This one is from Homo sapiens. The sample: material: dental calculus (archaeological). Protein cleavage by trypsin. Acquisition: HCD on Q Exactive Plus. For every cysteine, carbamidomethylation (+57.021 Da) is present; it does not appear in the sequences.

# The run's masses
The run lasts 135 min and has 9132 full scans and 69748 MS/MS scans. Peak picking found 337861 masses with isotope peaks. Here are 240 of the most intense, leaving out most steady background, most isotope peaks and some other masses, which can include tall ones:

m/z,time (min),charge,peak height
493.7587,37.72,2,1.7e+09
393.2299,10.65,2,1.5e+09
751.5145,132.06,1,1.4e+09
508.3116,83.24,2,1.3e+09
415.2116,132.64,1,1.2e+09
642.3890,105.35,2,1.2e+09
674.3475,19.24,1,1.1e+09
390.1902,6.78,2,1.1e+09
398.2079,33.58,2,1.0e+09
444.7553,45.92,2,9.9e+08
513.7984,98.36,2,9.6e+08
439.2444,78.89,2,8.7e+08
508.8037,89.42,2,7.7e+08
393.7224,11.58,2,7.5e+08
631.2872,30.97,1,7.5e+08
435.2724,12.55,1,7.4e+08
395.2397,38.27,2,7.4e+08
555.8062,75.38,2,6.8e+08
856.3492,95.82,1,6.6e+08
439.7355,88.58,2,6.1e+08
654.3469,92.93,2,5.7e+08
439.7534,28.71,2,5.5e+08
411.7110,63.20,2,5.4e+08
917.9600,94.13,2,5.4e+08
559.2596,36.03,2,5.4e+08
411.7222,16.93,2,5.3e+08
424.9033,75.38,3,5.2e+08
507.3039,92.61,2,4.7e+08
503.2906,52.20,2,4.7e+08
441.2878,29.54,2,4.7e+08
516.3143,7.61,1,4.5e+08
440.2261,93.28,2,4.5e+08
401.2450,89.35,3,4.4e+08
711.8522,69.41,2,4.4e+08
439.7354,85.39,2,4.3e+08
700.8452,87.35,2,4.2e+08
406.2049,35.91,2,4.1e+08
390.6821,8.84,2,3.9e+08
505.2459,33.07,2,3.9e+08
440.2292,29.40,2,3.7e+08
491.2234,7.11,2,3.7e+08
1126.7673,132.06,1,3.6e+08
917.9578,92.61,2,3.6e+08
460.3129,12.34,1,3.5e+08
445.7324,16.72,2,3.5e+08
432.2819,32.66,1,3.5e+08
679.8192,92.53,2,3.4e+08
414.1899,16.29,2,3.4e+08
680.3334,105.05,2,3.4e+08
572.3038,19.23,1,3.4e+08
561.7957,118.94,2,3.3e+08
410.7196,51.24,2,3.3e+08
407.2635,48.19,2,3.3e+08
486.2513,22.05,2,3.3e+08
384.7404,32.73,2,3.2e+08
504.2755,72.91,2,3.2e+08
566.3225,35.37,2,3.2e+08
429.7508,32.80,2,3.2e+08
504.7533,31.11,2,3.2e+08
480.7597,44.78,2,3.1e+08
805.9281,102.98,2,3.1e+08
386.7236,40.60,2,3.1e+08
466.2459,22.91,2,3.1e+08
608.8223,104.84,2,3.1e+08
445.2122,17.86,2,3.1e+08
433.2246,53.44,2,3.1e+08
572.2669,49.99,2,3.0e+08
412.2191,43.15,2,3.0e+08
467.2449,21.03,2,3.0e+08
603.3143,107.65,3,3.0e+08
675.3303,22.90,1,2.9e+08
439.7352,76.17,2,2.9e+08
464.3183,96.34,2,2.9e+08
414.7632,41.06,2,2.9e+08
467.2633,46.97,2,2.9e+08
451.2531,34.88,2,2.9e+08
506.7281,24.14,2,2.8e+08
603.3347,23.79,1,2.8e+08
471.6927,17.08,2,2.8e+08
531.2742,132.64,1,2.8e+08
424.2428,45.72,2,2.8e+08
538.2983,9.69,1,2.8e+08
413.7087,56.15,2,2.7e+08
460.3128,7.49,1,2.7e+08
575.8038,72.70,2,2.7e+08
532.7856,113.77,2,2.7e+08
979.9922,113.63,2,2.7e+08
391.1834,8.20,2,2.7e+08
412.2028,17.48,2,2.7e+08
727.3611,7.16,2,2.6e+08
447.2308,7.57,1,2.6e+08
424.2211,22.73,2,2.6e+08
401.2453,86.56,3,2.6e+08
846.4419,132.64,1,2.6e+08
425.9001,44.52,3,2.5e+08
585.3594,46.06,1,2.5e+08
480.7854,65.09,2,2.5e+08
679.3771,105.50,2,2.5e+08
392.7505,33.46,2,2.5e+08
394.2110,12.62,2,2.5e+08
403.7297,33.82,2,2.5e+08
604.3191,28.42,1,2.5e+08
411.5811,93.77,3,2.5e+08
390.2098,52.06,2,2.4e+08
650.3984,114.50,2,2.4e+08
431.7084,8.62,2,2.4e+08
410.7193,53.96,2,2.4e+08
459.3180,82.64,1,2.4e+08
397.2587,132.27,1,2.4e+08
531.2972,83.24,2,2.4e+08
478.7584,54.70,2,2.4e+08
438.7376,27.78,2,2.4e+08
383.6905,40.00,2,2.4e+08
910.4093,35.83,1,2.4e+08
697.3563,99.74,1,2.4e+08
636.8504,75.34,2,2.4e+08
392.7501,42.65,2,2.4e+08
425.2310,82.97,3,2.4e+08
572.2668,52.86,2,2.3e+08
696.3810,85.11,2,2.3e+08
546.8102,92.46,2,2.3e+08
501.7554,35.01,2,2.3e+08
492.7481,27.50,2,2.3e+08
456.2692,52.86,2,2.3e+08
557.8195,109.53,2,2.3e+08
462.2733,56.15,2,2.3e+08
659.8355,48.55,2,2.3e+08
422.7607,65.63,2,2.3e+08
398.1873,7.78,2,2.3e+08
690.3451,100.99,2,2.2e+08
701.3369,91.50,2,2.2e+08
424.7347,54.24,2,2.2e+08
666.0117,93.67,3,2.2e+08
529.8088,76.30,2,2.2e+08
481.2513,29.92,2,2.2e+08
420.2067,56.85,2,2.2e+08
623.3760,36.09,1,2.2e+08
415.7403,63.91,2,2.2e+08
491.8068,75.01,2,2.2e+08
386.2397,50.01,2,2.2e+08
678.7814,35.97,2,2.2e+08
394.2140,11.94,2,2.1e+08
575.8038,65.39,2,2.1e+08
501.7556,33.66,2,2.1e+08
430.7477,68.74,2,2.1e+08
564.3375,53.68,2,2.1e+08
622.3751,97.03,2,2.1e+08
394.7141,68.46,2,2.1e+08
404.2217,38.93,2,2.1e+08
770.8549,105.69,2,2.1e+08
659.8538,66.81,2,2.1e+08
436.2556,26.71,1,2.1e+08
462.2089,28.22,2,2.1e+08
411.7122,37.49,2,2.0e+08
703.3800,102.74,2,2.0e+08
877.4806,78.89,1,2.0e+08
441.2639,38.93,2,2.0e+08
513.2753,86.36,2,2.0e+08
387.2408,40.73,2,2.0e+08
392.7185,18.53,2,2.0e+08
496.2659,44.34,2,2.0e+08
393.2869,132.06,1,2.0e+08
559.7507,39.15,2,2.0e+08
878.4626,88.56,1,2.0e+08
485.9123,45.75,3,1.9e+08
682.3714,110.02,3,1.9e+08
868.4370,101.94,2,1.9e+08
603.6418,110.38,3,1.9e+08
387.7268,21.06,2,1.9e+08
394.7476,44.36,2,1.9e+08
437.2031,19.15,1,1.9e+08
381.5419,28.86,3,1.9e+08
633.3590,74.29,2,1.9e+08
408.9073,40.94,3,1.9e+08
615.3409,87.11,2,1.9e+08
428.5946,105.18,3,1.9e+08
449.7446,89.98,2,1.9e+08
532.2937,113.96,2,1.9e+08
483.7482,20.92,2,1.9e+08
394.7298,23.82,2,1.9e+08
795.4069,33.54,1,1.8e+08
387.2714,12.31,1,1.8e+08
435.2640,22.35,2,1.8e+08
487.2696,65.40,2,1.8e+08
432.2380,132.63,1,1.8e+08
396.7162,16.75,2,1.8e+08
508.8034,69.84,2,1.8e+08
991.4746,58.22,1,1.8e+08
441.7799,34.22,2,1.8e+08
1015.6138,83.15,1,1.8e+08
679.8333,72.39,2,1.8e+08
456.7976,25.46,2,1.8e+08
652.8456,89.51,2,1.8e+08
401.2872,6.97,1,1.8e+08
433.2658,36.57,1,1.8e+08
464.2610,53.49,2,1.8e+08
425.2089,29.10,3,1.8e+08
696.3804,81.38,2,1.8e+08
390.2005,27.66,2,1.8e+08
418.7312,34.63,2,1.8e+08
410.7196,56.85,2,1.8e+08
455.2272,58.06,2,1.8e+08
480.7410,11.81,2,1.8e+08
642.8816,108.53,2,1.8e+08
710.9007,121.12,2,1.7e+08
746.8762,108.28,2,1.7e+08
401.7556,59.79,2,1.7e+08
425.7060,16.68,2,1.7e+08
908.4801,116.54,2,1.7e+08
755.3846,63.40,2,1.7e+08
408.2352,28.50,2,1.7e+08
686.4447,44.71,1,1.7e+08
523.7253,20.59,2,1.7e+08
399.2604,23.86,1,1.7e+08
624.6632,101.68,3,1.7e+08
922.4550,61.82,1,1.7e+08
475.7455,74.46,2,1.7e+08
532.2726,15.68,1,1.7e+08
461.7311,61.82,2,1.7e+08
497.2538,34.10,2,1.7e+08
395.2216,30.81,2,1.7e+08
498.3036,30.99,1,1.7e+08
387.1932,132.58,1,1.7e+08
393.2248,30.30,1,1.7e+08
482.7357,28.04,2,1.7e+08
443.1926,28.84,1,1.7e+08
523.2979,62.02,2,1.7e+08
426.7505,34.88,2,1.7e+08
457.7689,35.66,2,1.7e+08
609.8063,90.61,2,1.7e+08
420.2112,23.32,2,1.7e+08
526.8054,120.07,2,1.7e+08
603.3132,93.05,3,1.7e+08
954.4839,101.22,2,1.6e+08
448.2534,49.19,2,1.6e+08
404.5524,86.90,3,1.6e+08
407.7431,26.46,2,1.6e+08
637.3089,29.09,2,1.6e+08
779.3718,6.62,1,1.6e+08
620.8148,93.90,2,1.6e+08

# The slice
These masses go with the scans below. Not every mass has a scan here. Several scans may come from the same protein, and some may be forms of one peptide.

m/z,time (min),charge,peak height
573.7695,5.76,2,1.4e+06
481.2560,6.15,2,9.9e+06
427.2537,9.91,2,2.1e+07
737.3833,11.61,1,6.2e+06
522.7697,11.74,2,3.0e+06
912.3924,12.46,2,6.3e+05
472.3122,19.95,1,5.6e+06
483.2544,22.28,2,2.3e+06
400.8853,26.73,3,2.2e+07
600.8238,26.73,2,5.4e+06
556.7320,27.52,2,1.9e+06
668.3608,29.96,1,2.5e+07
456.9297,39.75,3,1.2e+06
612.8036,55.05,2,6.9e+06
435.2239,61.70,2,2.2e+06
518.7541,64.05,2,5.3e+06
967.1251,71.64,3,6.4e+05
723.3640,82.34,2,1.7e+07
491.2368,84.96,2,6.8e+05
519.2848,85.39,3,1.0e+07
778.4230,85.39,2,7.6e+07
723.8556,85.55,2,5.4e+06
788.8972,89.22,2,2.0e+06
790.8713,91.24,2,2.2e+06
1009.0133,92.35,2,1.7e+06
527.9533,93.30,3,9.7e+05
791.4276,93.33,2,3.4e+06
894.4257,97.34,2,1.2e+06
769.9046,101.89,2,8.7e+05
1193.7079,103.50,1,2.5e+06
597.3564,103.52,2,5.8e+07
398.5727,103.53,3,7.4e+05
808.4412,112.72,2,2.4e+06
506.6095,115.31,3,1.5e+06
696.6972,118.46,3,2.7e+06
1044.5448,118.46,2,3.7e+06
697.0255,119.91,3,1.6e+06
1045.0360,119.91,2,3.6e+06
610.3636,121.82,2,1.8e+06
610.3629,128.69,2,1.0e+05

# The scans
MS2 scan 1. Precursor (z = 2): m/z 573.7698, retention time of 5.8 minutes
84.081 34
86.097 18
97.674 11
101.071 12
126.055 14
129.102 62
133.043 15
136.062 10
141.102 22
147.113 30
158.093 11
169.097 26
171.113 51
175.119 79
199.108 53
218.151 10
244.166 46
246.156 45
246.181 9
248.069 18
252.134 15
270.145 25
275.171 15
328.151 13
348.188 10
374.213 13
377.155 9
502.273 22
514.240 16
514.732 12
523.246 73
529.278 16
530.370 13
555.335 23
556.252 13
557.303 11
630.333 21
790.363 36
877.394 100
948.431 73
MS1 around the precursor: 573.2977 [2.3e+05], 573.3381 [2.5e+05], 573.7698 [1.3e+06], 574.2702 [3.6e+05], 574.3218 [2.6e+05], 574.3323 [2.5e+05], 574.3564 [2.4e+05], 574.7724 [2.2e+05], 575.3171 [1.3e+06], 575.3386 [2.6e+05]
Fragment assignments: y1 (175.119), y2 (246.156), y3 (374.213), y4 (502.273), y5 (630.333), y6 (790.363), y7 (877.394), y8 (948.431), y9++ (523.246), b2 (199.108), b3 (270.145), y1-NH3 (158.093), y9-H2O++ (514.240), y9-NH3++ (514.732), b3-H2O (252.134), a2 (171.113), int PA-CO (141.102), int PA (169.097), int SC (248.069), immonium Q (101.071), immonium C(cam) (133.043)
Best match: TPASCQQQAR (confidence 0.99)
From: Peptidoglycan recognition protein 1 (PGLYRP1, O75594)

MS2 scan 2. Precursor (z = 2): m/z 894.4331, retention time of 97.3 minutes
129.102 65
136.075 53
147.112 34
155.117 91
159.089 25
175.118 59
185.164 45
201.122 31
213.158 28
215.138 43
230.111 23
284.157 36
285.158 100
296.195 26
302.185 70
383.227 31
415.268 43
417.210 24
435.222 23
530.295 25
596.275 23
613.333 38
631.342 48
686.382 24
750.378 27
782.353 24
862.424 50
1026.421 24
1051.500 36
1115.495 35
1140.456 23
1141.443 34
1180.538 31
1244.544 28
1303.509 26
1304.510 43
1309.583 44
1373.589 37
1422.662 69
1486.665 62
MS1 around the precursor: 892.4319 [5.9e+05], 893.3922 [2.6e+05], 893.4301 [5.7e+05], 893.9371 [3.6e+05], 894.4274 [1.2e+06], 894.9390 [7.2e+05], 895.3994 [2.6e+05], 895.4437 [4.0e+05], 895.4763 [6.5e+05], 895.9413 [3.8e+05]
Fragment assignments: y1 (175.118), y6 (750.378), y9 (1115.495), y10 (1244.544), y11 (1373.589), y12 (1486.665), b2 (302.185), b3 (415.268), y6-CH4SO (686.382), y9-CH4SO (1051.500), y10-CH4SO (1180.538), y11-CH4SO (1309.583), y12-CH4SO (1422.662), b2-NH3 (285.158), prec-CH4SO++ (862.424), immonium Y (136.075)
Best match: (+26)-FKLEESYDM(ox)ESVLR (confidence 0.35)
From: Serpin B6 (SERPINB6, P35237), if the peptide is right

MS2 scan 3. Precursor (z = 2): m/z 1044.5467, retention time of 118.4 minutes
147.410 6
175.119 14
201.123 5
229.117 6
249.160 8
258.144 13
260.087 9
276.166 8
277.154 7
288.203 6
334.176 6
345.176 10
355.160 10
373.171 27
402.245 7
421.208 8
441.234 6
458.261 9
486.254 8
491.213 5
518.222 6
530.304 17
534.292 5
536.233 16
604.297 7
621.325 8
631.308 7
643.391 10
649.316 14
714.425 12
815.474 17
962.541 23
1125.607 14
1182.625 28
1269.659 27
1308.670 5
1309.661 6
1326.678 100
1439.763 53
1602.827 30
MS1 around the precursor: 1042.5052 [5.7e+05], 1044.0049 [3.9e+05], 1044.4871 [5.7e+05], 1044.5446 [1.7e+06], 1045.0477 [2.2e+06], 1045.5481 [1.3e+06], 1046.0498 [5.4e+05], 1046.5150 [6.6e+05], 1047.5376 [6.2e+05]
Fragment assignments: y1 (175.119), y2 (288.203), y3 (402.245), y4 (530.304), y5 (643.391), y6 (714.425), y7 (815.474), y8 (962.541), y9 (1125.607), y10 (1182.625), y11 (1269.659), y12 (1326.678), y13 (1439.763), y14 (1602.827), b2 (229.117), b4 (373.171), b5 (486.254), b6 (649.316), y12-H2O (1308.670), y12-NH3 (1309.661), b4-H2O (355.160), b6-H2O (631.308), a2 (201.123), a4 (345.176), a5 (458.261), a6 (621.325), int LY-CO (249.160), int SGL (258.144), int DSG (260.087), int LY (277.154), int GLY (334.176), int SGLY (421.208)
Best match: IDSGLYLGSGYFTAIQNLR (confidence 0.99)
From: Lactotransferrin (LTF, P02788)

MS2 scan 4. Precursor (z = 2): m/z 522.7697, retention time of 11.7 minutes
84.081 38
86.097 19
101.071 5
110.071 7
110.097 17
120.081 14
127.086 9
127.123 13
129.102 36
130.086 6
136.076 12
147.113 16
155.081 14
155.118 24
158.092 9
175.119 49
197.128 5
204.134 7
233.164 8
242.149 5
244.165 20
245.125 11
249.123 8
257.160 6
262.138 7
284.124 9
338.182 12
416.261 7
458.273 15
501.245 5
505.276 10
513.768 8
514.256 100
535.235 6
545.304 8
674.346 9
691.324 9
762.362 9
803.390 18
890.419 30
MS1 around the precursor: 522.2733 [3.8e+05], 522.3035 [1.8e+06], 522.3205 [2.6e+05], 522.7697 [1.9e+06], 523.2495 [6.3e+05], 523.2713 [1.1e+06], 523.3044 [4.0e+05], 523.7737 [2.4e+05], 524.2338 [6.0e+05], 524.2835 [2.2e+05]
Fragment assignments: y1 (175.119), y4 (416.261), y5 (545.304), y6 (674.346), y7 (803.390), y8 (890.419), b1 (155.118), b2 (242.149), y1-NH3 (158.092), a1 (127.123), prec-H2O++ (513.768), prec-NH3++ (514.256), immonium K-NH3 (84.081)
Best match: (+26)-KSEEEVAAR (confidence 0.90)
From: Lactotransferrin (LTF, P02788)

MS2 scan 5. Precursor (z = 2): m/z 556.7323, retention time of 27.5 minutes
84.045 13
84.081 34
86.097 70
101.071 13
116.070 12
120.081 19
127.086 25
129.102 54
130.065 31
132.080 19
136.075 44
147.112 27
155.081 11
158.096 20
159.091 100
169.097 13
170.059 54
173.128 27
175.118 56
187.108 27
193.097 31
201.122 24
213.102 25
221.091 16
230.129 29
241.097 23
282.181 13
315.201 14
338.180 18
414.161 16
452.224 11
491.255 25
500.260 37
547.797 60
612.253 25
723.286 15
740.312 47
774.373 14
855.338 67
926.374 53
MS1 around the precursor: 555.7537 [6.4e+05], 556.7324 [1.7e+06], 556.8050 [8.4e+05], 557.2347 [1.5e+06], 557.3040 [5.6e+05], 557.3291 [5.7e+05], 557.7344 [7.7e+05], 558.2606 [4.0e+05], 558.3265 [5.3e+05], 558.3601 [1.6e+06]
Fragment assignments: y1 (175.118), y2 (338.180), y3 (452.224), y4 (612.253), y5 (740.312), y6 (855.338), y7 (926.374), y5-NH3 (723.286), a2 (230.129), immonium Q-NH3 (84.045), immonium Q (101.071), immonium Y (136.075), immonium W (159.091)
Best match: WAN(deam)QCNYR (confidence 0.99)
From: Cysteine-rich secretory protein 3 (CRISP3, P54108)

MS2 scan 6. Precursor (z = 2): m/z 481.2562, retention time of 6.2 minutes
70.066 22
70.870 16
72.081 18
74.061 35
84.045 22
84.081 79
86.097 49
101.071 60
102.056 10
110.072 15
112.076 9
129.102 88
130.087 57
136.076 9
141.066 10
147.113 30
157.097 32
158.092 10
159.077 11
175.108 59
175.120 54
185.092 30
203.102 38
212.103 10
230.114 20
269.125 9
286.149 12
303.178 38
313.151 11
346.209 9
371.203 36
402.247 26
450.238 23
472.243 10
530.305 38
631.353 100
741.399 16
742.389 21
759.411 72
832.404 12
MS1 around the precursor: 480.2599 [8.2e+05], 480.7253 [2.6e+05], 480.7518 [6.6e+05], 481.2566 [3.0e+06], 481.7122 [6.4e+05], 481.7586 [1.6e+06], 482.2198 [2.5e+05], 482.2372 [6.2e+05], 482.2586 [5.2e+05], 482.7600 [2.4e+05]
Fragment assignments: y1 (175.120), y2 (303.178), y3 (402.247), y4 (530.305), y5 (631.353), y6 (759.411), b2 (203.102), y1-NH3 (158.092), y2-NH3 (286.149), y6-H2O (741.399), y6-NH3 (742.389), y6-H2O++ (371.203), b2-H2O (185.092), b3-H2O (313.151), a1 (74.061), a2 (175.108), int TQ-H2O (212.103), int TQ (230.114), immonium V (72.081), immonium Q-NH3 (84.045), immonium Q (101.071)
Best match: TTQTQVQR (confidence 0.99)
From: Cysteine-rich secretory protein 3 (CRISP3, P54108)

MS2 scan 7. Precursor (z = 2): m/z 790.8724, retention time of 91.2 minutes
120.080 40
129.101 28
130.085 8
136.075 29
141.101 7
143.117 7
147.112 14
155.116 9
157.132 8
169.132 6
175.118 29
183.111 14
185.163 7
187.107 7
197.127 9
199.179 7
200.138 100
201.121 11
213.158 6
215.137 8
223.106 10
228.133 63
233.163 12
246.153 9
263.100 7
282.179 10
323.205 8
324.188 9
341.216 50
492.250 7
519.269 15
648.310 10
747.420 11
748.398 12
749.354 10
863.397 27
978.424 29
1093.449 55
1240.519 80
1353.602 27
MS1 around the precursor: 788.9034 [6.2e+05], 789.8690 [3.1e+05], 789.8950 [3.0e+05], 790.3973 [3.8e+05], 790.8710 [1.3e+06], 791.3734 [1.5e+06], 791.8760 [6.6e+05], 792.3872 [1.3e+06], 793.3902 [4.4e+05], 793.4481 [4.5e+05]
Fragment assignments: y1 (175.118), y2 (246.153), y4 (519.269), y5 (648.310), y6 (749.354), y7 (863.397), y8 (978.424), y9 (1093.449), y10 (1240.519), y11 (1353.602), b2 (228.133), b3 (341.216), b3-H2O (323.205), b3-NH3 (324.188), a2 (200.138), int FN(deam) (263.100), immonium F (120.080)
Best match: NLLFN(deam)DNTECLAR (confidence 0.99)
From: Lactotransferrin (LTF, P02788)

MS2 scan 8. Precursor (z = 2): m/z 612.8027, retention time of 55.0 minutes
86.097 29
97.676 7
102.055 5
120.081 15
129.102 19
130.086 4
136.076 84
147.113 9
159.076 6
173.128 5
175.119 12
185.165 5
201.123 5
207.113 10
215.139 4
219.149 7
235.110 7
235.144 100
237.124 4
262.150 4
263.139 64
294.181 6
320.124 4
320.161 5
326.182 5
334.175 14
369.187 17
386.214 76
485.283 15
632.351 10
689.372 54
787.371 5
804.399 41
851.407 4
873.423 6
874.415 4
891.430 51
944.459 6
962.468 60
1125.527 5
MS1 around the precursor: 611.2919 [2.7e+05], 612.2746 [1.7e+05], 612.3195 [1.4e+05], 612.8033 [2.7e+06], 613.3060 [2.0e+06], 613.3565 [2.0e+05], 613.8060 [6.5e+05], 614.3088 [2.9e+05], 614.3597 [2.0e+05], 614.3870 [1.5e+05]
Fragment assignments: -
Best match: unknown

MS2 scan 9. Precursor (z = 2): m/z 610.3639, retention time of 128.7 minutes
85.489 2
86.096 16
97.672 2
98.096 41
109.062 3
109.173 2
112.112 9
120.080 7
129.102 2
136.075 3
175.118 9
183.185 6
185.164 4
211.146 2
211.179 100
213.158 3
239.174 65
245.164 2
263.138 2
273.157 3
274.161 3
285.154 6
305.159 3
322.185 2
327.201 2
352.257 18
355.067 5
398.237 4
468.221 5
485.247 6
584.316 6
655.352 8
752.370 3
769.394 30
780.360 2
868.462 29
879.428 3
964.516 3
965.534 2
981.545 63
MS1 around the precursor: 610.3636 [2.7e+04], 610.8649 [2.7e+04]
Fragment assignments: y1 (175.118), y2 (322.185), y3 (485.247), y4 (584.316), y5 (655.352), y6 (769.394), y7 (868.462), y8 (981.545), b2 (239.174), b3 (352.257), y2-NH3 (305.159), y3-NH3 (468.221), y6-NH3 (752.370), y8-NH3 (964.516), a1 (112.112), a2 (211.179), int VL-CO (185.164), int VL (213.158), int VY (263.138), int VNA (285.154), int LVN (327.201), int LVNA (398.237), immonium L/I (86.096), immonium F (120.080), immonium Y (136.075)
Best match: (+26)-LVLVNAVYFR (confidence 0.85)
From: Serpin B6 (SERPINB6, P35237)

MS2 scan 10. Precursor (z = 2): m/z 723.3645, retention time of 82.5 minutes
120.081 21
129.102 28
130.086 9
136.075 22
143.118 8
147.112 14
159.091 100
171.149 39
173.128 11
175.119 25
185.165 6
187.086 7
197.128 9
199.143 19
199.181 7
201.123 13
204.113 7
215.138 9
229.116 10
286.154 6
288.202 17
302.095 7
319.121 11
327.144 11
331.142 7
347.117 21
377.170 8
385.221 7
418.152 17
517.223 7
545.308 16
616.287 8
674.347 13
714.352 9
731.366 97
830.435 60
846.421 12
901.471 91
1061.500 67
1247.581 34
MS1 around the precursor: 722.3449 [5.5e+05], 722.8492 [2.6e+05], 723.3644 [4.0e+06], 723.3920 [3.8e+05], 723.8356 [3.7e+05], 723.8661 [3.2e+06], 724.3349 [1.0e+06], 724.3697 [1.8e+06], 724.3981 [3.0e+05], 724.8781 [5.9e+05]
Fragment assignments: y1 (175.119), y2 (288.202), y4 (545.308), y5 (674.347), y6 (731.366), y7 (830.435), y8 (901.471), y9 (1061.500), y10 (1247.581), b2 (199.143), b3 (385.221), b5 (616.287), a2 (171.149), prec-H2O++ (714.352), int VW (286.154), int WC-CO (319.121), int CAV (331.142), int WC (347.117), int WCA (418.152), int VWCA (517.223), immonium W (159.091)
Best match: VVWCAVGEQELR (confidence 0.99)
From: Lactotransferrin (LTF, P02788)

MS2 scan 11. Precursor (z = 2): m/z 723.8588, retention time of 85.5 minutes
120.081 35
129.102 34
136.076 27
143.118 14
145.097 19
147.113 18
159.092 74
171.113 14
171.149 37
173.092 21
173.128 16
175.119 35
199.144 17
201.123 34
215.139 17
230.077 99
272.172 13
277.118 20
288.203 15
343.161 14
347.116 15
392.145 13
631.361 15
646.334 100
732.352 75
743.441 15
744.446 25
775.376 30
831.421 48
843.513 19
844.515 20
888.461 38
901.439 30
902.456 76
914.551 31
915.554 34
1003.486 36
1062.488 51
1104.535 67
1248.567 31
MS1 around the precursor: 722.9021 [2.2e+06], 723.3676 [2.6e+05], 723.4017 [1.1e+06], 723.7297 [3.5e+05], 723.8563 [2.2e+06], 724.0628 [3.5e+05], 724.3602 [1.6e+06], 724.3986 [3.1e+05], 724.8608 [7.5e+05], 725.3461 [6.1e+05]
Relative to scan 10, this peptide measures about 0.99 Da heavier. Recurring here: that scan's b2, y1 and y2. Moved by the same mass: scan 10's y6 to 732.352, y7 to 831.421, y8 to 902.456, y9 to 1062.488, y10 to 1248.567.
Fragment assignments: y1 (175.119), y2 (288.203), y6 (732.352), y7 (831.421), y8 (902.456), y9 (1062.488), y10 (1248.567), b2 (199.144), a2 (171.149), immonium W (159.092)
Best match: VVWCAVGEQ(deam)ELR (confidence 0.90)
From: Lactotransferrin (LTF, P02788)

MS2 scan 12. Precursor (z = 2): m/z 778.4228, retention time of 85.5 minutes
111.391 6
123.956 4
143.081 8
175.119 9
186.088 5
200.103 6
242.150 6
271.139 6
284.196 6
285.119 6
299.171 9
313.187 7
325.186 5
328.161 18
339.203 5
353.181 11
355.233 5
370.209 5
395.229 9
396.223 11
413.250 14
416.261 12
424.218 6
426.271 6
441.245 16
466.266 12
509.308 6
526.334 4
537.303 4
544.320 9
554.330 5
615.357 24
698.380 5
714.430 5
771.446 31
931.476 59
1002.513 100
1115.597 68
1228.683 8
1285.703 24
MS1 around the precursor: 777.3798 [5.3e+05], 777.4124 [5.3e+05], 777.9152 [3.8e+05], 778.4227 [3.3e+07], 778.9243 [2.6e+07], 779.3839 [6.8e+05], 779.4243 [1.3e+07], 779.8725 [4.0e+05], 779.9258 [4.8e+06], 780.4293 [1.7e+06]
Fragment assignments: y1 (175.119), y4 (416.261), y5 (544.320), y6 (615.357), y7 (714.430), y8 (771.446), y9 (931.476), y10 (1002.513), y11 (1115.597), y12 (1228.683), y13 (1285.703), b2 (143.081), b3 (271.139), b4 (328.161), b5 (441.245), b6 (554.330), b5-NH3 (424.218), b6-NH3 (537.303), a5 (413.250), a6 (526.334), int QG (186.088), int AQ (200.103), int GAL (242.150), int GLL (284.196), int QGL (299.171), int GLLA (355.233), int AQGL (370.209)
Best match: AAQGLLACGVAQGALR (confidence 0.99)
From: Peptidoglycan recognition protein 1 (PGLYRP1, O75594)

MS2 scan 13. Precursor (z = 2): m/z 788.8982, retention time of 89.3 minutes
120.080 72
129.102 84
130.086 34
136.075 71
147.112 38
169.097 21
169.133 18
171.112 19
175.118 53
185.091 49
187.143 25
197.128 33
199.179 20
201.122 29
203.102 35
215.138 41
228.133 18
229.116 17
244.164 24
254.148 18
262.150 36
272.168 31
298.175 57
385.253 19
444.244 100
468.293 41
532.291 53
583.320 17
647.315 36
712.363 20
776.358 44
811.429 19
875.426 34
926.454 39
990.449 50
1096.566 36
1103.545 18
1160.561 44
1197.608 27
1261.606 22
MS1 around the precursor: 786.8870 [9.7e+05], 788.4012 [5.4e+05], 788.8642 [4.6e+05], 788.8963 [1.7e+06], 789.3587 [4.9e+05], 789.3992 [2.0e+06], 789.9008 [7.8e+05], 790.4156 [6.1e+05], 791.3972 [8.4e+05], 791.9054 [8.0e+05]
Fragment assignments: y1 (175.118), y2 (272.168), y3 (385.253), y4 (532.291), y5 (647.315), y6 (776.358), y7 (875.426), y8 (990.449), y9 (1103.545), y10 (1160.561), y11 (1261.606), b2 (203.102), y4-CH4SO (468.293), y5-CH4SO (583.320), y6-CH4SO (712.363), y7-CH4SO (811.429), y8-CH4SO (926.454), y11-CH4SO (1197.608), b2-H2O (185.091), b3-H2O (298.175)
Best match: TTLTGLDVQ(deam)DM(ox)LPR (confidence 0.99)
From: Carbonic anhydrase 6 (CA6, P23280)

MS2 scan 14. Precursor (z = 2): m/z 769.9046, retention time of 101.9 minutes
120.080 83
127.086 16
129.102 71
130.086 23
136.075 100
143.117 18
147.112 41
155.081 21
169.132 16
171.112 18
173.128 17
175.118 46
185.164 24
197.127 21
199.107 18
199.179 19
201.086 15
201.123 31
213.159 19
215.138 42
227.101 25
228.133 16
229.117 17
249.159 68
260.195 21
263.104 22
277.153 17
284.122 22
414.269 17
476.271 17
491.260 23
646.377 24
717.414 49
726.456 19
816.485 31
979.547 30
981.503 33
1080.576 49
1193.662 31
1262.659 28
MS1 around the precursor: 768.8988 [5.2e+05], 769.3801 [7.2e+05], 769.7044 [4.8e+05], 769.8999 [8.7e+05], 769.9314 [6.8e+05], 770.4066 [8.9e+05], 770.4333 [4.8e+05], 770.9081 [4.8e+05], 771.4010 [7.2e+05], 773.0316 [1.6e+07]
Fragment assignments: y1 (147.112), y2 (260.195), y4 (476.271), y6 (646.377), y7 (717.414), y8 (816.485), y9 (979.547), y12 (1262.659), b2 (277.153), y1-H2O (129.102), y1-NH3 (130.086), a2 (249.159), int VAG (228.133), int GPQ(deam) (284.122), immonium Y (136.075)
Best match: YLGPQ(deam)YVAGITN(deam)LK (confidence 0.95)
From: Lactotransferrin (LTF, P02788)

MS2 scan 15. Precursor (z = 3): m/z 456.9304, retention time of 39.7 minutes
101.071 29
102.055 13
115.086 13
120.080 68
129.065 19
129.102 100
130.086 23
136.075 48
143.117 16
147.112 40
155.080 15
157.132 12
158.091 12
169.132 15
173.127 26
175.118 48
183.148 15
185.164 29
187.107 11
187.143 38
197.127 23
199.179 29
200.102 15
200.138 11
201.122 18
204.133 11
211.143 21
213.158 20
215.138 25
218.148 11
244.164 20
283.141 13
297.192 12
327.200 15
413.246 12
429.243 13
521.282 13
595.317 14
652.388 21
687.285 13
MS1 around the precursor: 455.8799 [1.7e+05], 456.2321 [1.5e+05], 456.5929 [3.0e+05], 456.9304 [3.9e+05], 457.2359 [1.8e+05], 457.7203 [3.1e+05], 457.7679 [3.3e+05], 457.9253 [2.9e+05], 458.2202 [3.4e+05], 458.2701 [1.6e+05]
Fragment assignments: y1 (175.118), y5 (652.388), y8++ (521.282), b2 (215.138), y1-NH3 (158.091), b2-H2O (197.127), a2 (187.143), immonium Q (101.071)
Best match: LTLTCKHQLVR (confidence 0.90)
From: Cysteine-rich secretory protein 3 (CRISP3, P54108)

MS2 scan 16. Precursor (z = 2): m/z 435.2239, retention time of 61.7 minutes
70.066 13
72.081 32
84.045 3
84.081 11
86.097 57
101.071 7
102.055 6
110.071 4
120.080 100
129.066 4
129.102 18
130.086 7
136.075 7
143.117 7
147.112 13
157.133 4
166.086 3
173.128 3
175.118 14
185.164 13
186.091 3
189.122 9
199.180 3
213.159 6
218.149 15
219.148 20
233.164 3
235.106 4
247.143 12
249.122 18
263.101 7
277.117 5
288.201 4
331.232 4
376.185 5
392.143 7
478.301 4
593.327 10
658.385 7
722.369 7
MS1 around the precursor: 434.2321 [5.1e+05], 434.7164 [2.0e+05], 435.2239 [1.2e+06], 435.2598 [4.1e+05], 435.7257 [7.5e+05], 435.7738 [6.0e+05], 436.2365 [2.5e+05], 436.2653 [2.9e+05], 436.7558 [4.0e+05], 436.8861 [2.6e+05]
Fragment assignments: -
Best match: unassigned

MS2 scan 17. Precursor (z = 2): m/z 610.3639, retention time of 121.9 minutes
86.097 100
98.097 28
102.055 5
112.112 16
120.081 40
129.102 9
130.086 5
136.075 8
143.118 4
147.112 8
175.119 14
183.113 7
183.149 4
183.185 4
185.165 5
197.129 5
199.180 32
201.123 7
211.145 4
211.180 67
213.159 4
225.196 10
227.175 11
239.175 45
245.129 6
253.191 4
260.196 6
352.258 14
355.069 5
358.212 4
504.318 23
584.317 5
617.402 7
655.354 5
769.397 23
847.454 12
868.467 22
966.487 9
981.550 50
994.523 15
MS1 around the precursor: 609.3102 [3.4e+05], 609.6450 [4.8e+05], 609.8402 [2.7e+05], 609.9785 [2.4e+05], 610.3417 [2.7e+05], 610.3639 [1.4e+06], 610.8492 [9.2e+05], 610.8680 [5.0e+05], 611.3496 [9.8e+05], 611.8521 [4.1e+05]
The same precursor as scan 9, but 7 min earlier. Recurring here: scan 9's b2, b3, y1, y4, y5, y6, y7 and y8.
Fragment assignments: y1 (175.119), y4 (584.317), y5 (655.354), y6 (769.397), y7 (868.467), y8 (981.550), b2 (239.175), b3 (352.258), a1 (112.112), a2 (211.180), int VL-CO (185.165), int VL (213.159), immonium L/I (86.097), immonium F (120.081), immonium Y (136.075)
Best match: (+26)-LVLVNAVYFR (confidence 0.80)
From: Serpin B6 (SERPINB6, P35237), if the peptide is right

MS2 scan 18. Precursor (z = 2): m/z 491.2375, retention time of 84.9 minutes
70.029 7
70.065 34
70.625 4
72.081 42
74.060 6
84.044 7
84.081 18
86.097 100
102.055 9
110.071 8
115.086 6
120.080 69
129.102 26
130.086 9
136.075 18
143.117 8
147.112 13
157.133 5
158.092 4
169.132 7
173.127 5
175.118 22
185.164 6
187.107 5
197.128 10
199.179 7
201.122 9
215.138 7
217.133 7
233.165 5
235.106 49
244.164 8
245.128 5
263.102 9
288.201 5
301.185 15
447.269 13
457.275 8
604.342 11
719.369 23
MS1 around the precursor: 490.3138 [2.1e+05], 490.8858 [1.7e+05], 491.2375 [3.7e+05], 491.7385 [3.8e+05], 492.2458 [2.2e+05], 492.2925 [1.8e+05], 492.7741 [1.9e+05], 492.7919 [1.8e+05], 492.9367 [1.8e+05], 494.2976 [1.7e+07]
Fragment assignments: y1 (147.112), y2 (244.164), y3 (301.185), y5 (457.275), y6 (604.342), y7 (719.369), b2 (263.102), y1-H2O (129.102), y1-NH3 (130.086), a2 (235.106), immonium P (70.065), immonium V (72.081), immonium K-NH3 (84.081), immonium F (120.080)
Best match: DFDFGVGPK (confidence 0.99)
From: Cysteine-rich secretory protein 3 (CRISP3, P54108)

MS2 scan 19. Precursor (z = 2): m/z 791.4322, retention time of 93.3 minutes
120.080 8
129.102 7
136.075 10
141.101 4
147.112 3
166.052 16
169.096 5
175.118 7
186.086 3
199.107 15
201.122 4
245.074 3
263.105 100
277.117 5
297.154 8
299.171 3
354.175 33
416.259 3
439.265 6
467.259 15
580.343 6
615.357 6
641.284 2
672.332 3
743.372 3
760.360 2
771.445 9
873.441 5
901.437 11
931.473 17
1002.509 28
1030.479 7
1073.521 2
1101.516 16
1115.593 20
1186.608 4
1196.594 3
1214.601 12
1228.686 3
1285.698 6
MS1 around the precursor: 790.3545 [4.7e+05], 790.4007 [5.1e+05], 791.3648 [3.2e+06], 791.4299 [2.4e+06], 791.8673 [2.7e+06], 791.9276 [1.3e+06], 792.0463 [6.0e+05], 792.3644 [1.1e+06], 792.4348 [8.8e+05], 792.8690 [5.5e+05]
Relative to scan 12, this peptide measures about 26.02 Da heavier. Shared peaks include that scan's y4, y6, y8, y9, y10, y11, y12 and y13. Shifted by that mass: that scan's b2 to 169.096, b3 to 297.154, b4 to 354.175, b5 to 467.259, b6 to 580.343.
Fragment assignments: y1 (175.118), y4 (416.259), y6 (615.357), y8 (771.445), y9 (931.473), y10 (1002.509), y11 (1115.593), y12 (1228.686), y13 (1285.698), b2 (169.096), b3 (297.154), b4 (354.175), b5 (467.259), b6 (580.343), a2 (141.101), a5 (439.265), int QG (186.086), int QGL (299.171)
Best match: (+26)-AAQGLLACGVAQGALR (confidence 0.90)
From: Peptidoglycan recognition protein 1 (PGLYRP1, O75594)

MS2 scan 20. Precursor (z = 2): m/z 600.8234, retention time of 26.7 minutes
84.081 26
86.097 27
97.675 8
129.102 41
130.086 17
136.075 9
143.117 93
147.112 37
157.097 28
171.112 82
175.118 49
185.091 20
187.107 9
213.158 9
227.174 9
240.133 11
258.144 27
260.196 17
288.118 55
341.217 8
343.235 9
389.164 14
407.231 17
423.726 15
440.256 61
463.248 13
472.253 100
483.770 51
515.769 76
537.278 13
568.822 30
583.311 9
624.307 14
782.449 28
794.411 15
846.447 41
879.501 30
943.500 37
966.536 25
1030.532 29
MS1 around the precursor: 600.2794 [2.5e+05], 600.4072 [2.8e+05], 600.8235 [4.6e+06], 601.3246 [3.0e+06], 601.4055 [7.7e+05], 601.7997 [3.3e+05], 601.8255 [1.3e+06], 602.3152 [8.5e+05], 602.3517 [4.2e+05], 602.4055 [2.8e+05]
Fragment assignments: y1 (147.112), y2 (260.196), y3 (407.231), y7 (846.447), y7++ (423.726), y8 (943.500), y8++ (472.253), y9 (1030.532), y9++ (515.769), b2 (171.112), b3 (258.144), b8 (794.411), y1-H2O (129.102), y1-NH3 (130.086), y3-CH4SO (343.235), y7-CH4SO (782.449), y8-CH4SO (879.501), y8-CH4SO++ (440.256), y9-CH4SO (966.536), y9-CH4SO++ (483.770), b3-H2O (240.133), a2 (143.117), prec-CH4SO++ (568.822), int SP-CO (157.097), int SP (185.091), int VS (187.107), int PPARN(deam) (537.278), immonium K-NH3 (84.081), immonium L/I (86.097)
Best match: AVSPPARN(deam)M(ox)LK (confidence 0.98)
From: Cysteine-rich secretory protein 3 (CRISP3, P54108)

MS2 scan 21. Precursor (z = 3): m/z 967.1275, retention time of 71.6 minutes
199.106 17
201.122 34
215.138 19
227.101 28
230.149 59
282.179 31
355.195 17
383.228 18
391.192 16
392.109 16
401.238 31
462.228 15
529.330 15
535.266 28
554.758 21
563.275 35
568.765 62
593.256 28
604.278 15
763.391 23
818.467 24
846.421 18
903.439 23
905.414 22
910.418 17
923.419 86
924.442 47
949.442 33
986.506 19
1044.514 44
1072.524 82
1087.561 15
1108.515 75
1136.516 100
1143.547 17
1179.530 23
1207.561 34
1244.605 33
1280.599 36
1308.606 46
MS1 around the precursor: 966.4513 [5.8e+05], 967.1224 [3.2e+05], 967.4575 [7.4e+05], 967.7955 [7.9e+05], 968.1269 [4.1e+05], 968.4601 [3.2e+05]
Fragment assignments: -
Best match: unknown

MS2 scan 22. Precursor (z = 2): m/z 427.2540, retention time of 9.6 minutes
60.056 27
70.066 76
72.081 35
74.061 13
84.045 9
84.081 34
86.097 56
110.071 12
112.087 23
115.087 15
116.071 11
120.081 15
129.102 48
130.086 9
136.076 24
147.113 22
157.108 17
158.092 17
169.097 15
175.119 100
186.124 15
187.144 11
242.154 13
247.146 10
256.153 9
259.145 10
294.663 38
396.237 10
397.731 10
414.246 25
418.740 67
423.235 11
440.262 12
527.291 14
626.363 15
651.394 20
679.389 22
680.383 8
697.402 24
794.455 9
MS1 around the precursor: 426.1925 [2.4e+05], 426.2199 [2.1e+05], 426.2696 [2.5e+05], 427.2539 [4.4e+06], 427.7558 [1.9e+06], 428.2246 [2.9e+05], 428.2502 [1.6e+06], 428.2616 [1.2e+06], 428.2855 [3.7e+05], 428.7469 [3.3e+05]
Fragment assignments: y1 (175.119), y4 (440.262), y5 (527.291), y6 (626.363), y7 (697.402), b4 (414.246), b5++ (256.153), b7 (679.389), y1-H2O (157.108), y1-NH3 (158.092), y4-NH3 (423.235), b4-H2O (396.237), b5-H2O++ (247.146), a7 (651.394), prec-NH3++ (418.740), int PA (169.097), immonium P (70.066), immonium V (72.081), immonium R-NH3 (112.087)
Best match: RAVSPPAR (confidence 0.99)
From: Cysteine-rich secretory protein 3 (CRISP3, P54108)

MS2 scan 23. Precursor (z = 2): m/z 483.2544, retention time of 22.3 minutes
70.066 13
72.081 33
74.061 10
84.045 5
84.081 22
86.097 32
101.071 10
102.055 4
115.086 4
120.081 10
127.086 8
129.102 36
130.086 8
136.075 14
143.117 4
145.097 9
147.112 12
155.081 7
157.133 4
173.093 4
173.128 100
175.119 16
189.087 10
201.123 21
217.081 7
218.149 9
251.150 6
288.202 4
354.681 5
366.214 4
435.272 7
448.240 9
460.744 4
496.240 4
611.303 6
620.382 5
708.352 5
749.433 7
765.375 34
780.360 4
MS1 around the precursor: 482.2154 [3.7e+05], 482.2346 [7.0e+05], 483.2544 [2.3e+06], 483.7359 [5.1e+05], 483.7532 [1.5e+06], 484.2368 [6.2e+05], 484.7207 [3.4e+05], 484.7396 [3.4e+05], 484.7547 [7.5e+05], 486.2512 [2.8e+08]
Fragment assignments: -
Best match: no peptide assigned

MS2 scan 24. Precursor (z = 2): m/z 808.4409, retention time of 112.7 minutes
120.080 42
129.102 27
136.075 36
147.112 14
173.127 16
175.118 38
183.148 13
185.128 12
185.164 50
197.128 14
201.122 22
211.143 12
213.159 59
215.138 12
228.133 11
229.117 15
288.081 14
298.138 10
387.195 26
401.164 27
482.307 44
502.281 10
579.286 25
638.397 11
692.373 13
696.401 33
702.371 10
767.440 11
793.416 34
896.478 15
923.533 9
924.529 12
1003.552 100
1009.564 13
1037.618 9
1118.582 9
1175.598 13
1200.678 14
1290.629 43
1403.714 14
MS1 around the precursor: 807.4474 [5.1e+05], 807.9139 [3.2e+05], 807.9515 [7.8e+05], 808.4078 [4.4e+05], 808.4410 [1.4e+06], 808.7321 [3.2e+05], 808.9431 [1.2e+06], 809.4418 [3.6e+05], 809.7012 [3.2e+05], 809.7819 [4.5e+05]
Fragment assignments: y1 (175.118), y4 (579.286), y5 (692.373), y6 (793.416), y8 (1003.552), y8++ (502.281), y9 (1118.582), y10 (1175.598), y11 (1290.629), y12 (1403.714), b2 (213.159), a2 (185.164), int PI-CO (183.148), int IT-H2O (197.128), int IN(deam)-CO (201.122), int PI (211.143), int IT (215.138), int IN(deam) (229.117), int N(deam)GN(deam) (288.081), int IN(deam)GN(deam) (401.164), immonium F (120.080)
Best match: LVIN(deam)GN(deam)PITIFQER (confidence 0.99)
From: Glyceraldehyde-3-phosphate dehydrogenase (GAPDH, P04406)

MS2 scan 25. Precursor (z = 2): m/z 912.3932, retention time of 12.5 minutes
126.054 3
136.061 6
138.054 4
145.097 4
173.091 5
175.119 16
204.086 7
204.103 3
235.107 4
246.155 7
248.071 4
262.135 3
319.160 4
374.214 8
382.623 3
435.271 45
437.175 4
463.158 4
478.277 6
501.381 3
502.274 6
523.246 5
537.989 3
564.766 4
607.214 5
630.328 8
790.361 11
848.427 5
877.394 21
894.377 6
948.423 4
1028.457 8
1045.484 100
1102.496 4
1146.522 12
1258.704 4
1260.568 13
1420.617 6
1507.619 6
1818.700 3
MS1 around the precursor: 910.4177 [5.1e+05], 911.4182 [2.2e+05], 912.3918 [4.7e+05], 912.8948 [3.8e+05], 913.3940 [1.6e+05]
Relative to scan 1, the neutral mass is about 677.25 Da heavier. The peaks in common include that scan's y2, y3, y4, y5, y6, y7, y8 and y9++.
Fragment assignments: y1 (175.119), y2 (246.155), y3 (374.214), y4 (502.274), y5 (630.328), y6 (790.361), y7 (877.394), y8 (948.423), y9 (1045.484), y9++ (523.246), y10 (1146.522), y11 (1260.568), y12 (1420.617), y13 (1507.619), b2 (173.091), y9-NH3 (1028.457), y10-H2O++ (564.766), a2 (145.097), int SC (248.071), int SCNT (463.158)
Best match: TAGSSCNTPASCQQQAR (confidence 0.99)
From: Peptidoglycan recognition protein 1 (PGLYRP1, O75594)

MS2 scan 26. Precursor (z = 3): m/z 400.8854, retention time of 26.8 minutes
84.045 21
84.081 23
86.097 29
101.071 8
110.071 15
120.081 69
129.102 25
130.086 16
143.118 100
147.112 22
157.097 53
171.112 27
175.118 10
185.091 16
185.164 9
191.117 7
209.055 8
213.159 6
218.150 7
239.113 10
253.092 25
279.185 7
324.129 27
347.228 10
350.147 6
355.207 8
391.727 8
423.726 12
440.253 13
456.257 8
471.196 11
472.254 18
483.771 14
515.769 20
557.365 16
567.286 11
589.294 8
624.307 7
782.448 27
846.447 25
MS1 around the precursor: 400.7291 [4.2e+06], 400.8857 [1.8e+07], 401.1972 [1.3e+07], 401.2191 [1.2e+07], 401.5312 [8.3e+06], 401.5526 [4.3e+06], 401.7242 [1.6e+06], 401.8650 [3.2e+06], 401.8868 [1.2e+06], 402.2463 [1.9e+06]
Same neutral mass as scan 20, in a different charge state and at about the same time. Recurring here: scan 20's b2, y1, y7, y7++, y8++ and y9++.
Fragment assignments: y1 (147.112), y7 (846.447), y7++ (423.726), y8++ (472.254), y9++ (515.769), b2 (171.112), y1-H2O (129.102), y1-NH3 (130.086), y7-CH4SO (782.448), y7-CH4SO++ (391.727), y8-CH4SO++ (440.253), y9-CH4SO++ (483.771), a2 (143.118), immonium K-NH3 (84.081), immonium L/I (86.097)
Best match: AVSPPARN(deam)M(ox)LK (confidence 0.65); alternatively AVSPP(ox)ARN(deam)MLK (confidence 0.05)
From: Cysteine-rich secretory protein 3 (CRISP3, P54108), if the peptide is right

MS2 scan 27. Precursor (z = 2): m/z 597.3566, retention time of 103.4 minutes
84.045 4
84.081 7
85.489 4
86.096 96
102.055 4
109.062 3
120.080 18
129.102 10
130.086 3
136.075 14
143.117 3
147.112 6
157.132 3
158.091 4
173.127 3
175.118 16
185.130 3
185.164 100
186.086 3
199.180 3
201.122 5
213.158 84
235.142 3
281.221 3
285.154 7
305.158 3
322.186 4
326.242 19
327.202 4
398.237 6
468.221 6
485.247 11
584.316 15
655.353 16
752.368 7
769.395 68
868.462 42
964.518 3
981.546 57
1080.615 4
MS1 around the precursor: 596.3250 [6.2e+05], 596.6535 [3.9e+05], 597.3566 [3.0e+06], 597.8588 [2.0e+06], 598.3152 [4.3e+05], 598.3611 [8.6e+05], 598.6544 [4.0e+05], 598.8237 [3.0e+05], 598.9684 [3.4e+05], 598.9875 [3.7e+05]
Relative to scan 9, the neutral mass is about 26.01 Da lighter. Recurring here: scan 9's y1, y2, y3, y4, y5, y6, y7 and y8. Shifted by that mass: that scan's b2 to 213.158, b3 to 326.242.
Fragment assignments: y1 (175.118), y2 (322.186), y3 (485.247), y4 (584.316), y5 (655.353), y6 (769.395), y7 (868.462), y8 (981.546), y9 (1080.615), b2 (213.158), b3 (326.242), y1-NH3 (158.091), y2-NH3 (305.158), y3-NH3 (468.221), y6-NH3 (752.368), y8-NH3 (964.518), a2 (185.164), int NA (186.086), int VNA (285.154), int LVN (327.202), int LVNA (398.237), immonium L/I (86.096), immonium F (120.080), immonium Y (136.075)
Best match: LVLVNAVYFR (confidence 0.99)
From: Serpin B6 (SERPINB6, P35237)

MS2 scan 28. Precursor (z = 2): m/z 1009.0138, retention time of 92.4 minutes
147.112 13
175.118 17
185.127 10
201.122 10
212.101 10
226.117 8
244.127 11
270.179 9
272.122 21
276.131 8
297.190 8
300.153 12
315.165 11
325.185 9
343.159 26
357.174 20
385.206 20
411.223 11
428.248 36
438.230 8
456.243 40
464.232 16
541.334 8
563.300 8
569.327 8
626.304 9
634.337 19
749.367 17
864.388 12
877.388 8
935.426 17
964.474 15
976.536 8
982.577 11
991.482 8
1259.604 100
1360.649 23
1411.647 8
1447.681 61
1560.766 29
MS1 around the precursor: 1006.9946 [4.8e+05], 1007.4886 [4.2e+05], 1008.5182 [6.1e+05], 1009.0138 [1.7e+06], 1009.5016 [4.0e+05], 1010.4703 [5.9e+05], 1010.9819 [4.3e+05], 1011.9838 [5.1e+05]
Fragment assignments: -
Best match: unassigned

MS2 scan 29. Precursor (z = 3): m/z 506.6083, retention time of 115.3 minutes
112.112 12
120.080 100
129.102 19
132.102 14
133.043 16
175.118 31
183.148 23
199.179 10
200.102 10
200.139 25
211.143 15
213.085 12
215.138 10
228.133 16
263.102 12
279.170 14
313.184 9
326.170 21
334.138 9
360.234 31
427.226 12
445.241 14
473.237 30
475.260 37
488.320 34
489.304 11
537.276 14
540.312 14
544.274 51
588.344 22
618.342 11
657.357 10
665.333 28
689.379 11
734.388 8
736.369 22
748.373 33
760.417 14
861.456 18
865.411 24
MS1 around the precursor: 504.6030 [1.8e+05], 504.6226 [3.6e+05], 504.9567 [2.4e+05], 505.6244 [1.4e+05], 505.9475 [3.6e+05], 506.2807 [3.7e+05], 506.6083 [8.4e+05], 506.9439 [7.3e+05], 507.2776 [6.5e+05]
Fragment assignments: y1 (175.118), y3 (360.234), y4 (475.260), y5 (588.344), y6 (748.373), y7 (861.456), b2 (211.143), b3 (326.170), b4 (473.237), b5 (544.274), b6 (657.357), a1 (112.112), a2 (183.148), a4 (445.241), int DF (263.102), int ADF (334.138), immonium F (120.080), immonium C(cam) (133.043)
Best match: (+26)-LADFALLCLDGKR (confidence 0.90)
From: Lactotransferrin (LTF, P02788)

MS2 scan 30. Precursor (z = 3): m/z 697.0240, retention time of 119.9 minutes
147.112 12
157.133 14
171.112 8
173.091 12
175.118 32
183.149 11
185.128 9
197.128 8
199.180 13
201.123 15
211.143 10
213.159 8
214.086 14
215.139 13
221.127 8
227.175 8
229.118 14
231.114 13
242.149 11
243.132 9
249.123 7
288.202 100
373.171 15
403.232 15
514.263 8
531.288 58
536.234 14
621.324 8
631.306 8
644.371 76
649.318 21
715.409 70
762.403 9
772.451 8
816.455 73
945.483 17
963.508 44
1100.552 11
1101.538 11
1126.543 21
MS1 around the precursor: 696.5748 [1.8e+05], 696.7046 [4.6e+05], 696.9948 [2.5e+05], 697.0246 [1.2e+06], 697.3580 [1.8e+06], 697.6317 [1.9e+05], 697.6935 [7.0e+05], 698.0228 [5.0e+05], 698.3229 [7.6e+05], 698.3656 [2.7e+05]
Compared with scan 3, the neutral mass is about 0.97 Da heavier. Shared peaks include that scan's b2, b4, b6, y1 and y2. Moved by the same mass: scan 3's y4 to 531.288, y5 to 644.371, y6 to 715.409, y7 to 816.455.
Fragment assignments: y1 (175.118), y2 (288.202), y3 (403.232), y4 (531.288), y5 (644.371), y6 (715.409), y7 (816.455), b2 (229.118), b4 (373.171), b6 (649.318), b7 (762.403), b11 (1126.543), y4-NH3 (514.263), b6-H2O (631.306), a2 (201.123), a6 (621.324), int AI-CO (157.133), int GL (171.112), int TA (173.091), int AI (185.128), int FT-CO (221.127), int FT-H2O (231.114), int IQ (242.149), int FT (249.123)
Best match: IDSGLYLGSGYFTAIQN(deam)LR (confidence 0.98)
From: Lactotransferrin (LTF, P02788)

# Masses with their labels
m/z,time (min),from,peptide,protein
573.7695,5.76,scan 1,TPASCQQQAR,PGLYRP1
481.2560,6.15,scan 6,TTQTQVQR,CRISP3
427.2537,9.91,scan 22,RAVSPPAR,CRISP3
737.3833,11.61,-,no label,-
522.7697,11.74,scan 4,(+26)-KSEEEVAAR,LTF
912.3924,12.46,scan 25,TAGSSCNTPASCQQQAR,PGLYRP1
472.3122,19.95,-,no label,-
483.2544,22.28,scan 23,no label,-
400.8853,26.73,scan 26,AVSPPARN(deam)M(ox)LK (uncertain),"CRISP3, if the peptide is right"
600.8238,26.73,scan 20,AVSPPARN(deam)M(ox)LK,CRISP3
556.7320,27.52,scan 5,WAN(deam)QCNYR,CRISP3
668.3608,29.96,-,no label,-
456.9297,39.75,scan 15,LTLTCKHQLVR,CRISP3
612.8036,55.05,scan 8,no label,-
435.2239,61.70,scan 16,no label,-
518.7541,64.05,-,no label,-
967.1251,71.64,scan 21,no label,-
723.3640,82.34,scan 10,VVWCAVGEQELR,LTF
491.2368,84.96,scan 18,DFDFGVGPK,CRISP3
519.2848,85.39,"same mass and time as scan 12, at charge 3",AAQGLLACGVAQGALR,PGLYRP1
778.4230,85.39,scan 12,AAQGLLACGVAQGALR,PGLYRP1
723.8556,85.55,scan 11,VVWCAVGEQ(deam)ELR,LTF
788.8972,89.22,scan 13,TTLTGLDVQ(deam)DM(ox)LPR,CA6
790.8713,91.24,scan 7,NLLFN(deam)DNTECLAR,LTF
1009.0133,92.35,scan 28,no label,-
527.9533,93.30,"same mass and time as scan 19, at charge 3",(+26)-AAQGLLACGVAQGALR,PGLYRP1
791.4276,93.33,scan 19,(+26)-AAQGLLACGVAQGALR,PGLYRP1
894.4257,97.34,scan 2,(+26)-FKLEESYDM(ox)ESVLR (only a guess),"SERPINB6, if the peptide is right"
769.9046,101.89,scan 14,YLGPQ(deam)YVAGITN(deam)LK,LTF
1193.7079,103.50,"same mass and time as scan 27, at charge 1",LVLVNAVYFR,SERPINB6
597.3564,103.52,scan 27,LVLVNAVYFR,SERPINB6
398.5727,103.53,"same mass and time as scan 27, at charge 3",LVLVNAVYFR,SERPINB6
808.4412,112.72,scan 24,LVIN(deam)GN(deam)PITIFQER,GAPDH
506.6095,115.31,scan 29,(+26)-LADFALLCLDGKR,LTF
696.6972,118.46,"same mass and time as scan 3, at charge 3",IDSGLYLGSGYFTAIQNLR,LTF
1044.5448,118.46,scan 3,IDSGLYLGSGYFTAIQNLR,LTF
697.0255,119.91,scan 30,IDSGLYLGSGYFTAIQN(deam)LR,LTF
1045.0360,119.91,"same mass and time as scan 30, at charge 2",IDSGLYLGSGYFTAIQN(deam)LR,LTF
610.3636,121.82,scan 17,(+26)-LVLVNAVYFR (uncertain),"SERPINB6, if the peptide is right"
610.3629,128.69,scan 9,(+26)-LVLVNAVYFR,SERPINB6

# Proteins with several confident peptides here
- Scans 1, 12, 19 and 25: 3 peptides of Peptidoglycan recognition protein 1 (PGLYRP1, O75594). These scans cover residues 62-78 and 147-162 of its 196 residues.
- Scans 3, 4, 7, 10, 11, 14, 29 and 30: 6 peptides of Lactotransferrin (LTF, P02788). These scans cover residues 333-360, 364-375, 587-599, 659-671 and 681-694 of its 710 residues.
- Scans 5, 6, 15, 18, 20 and 22: 6 peptides of Cysteine-rich secretory protein 3 (CRISP3, P54108). These scans cover residues 33-40, 51-62, 76-83, 122-130 and 221-231 of its 245 residues. Scan 26 may belong here too.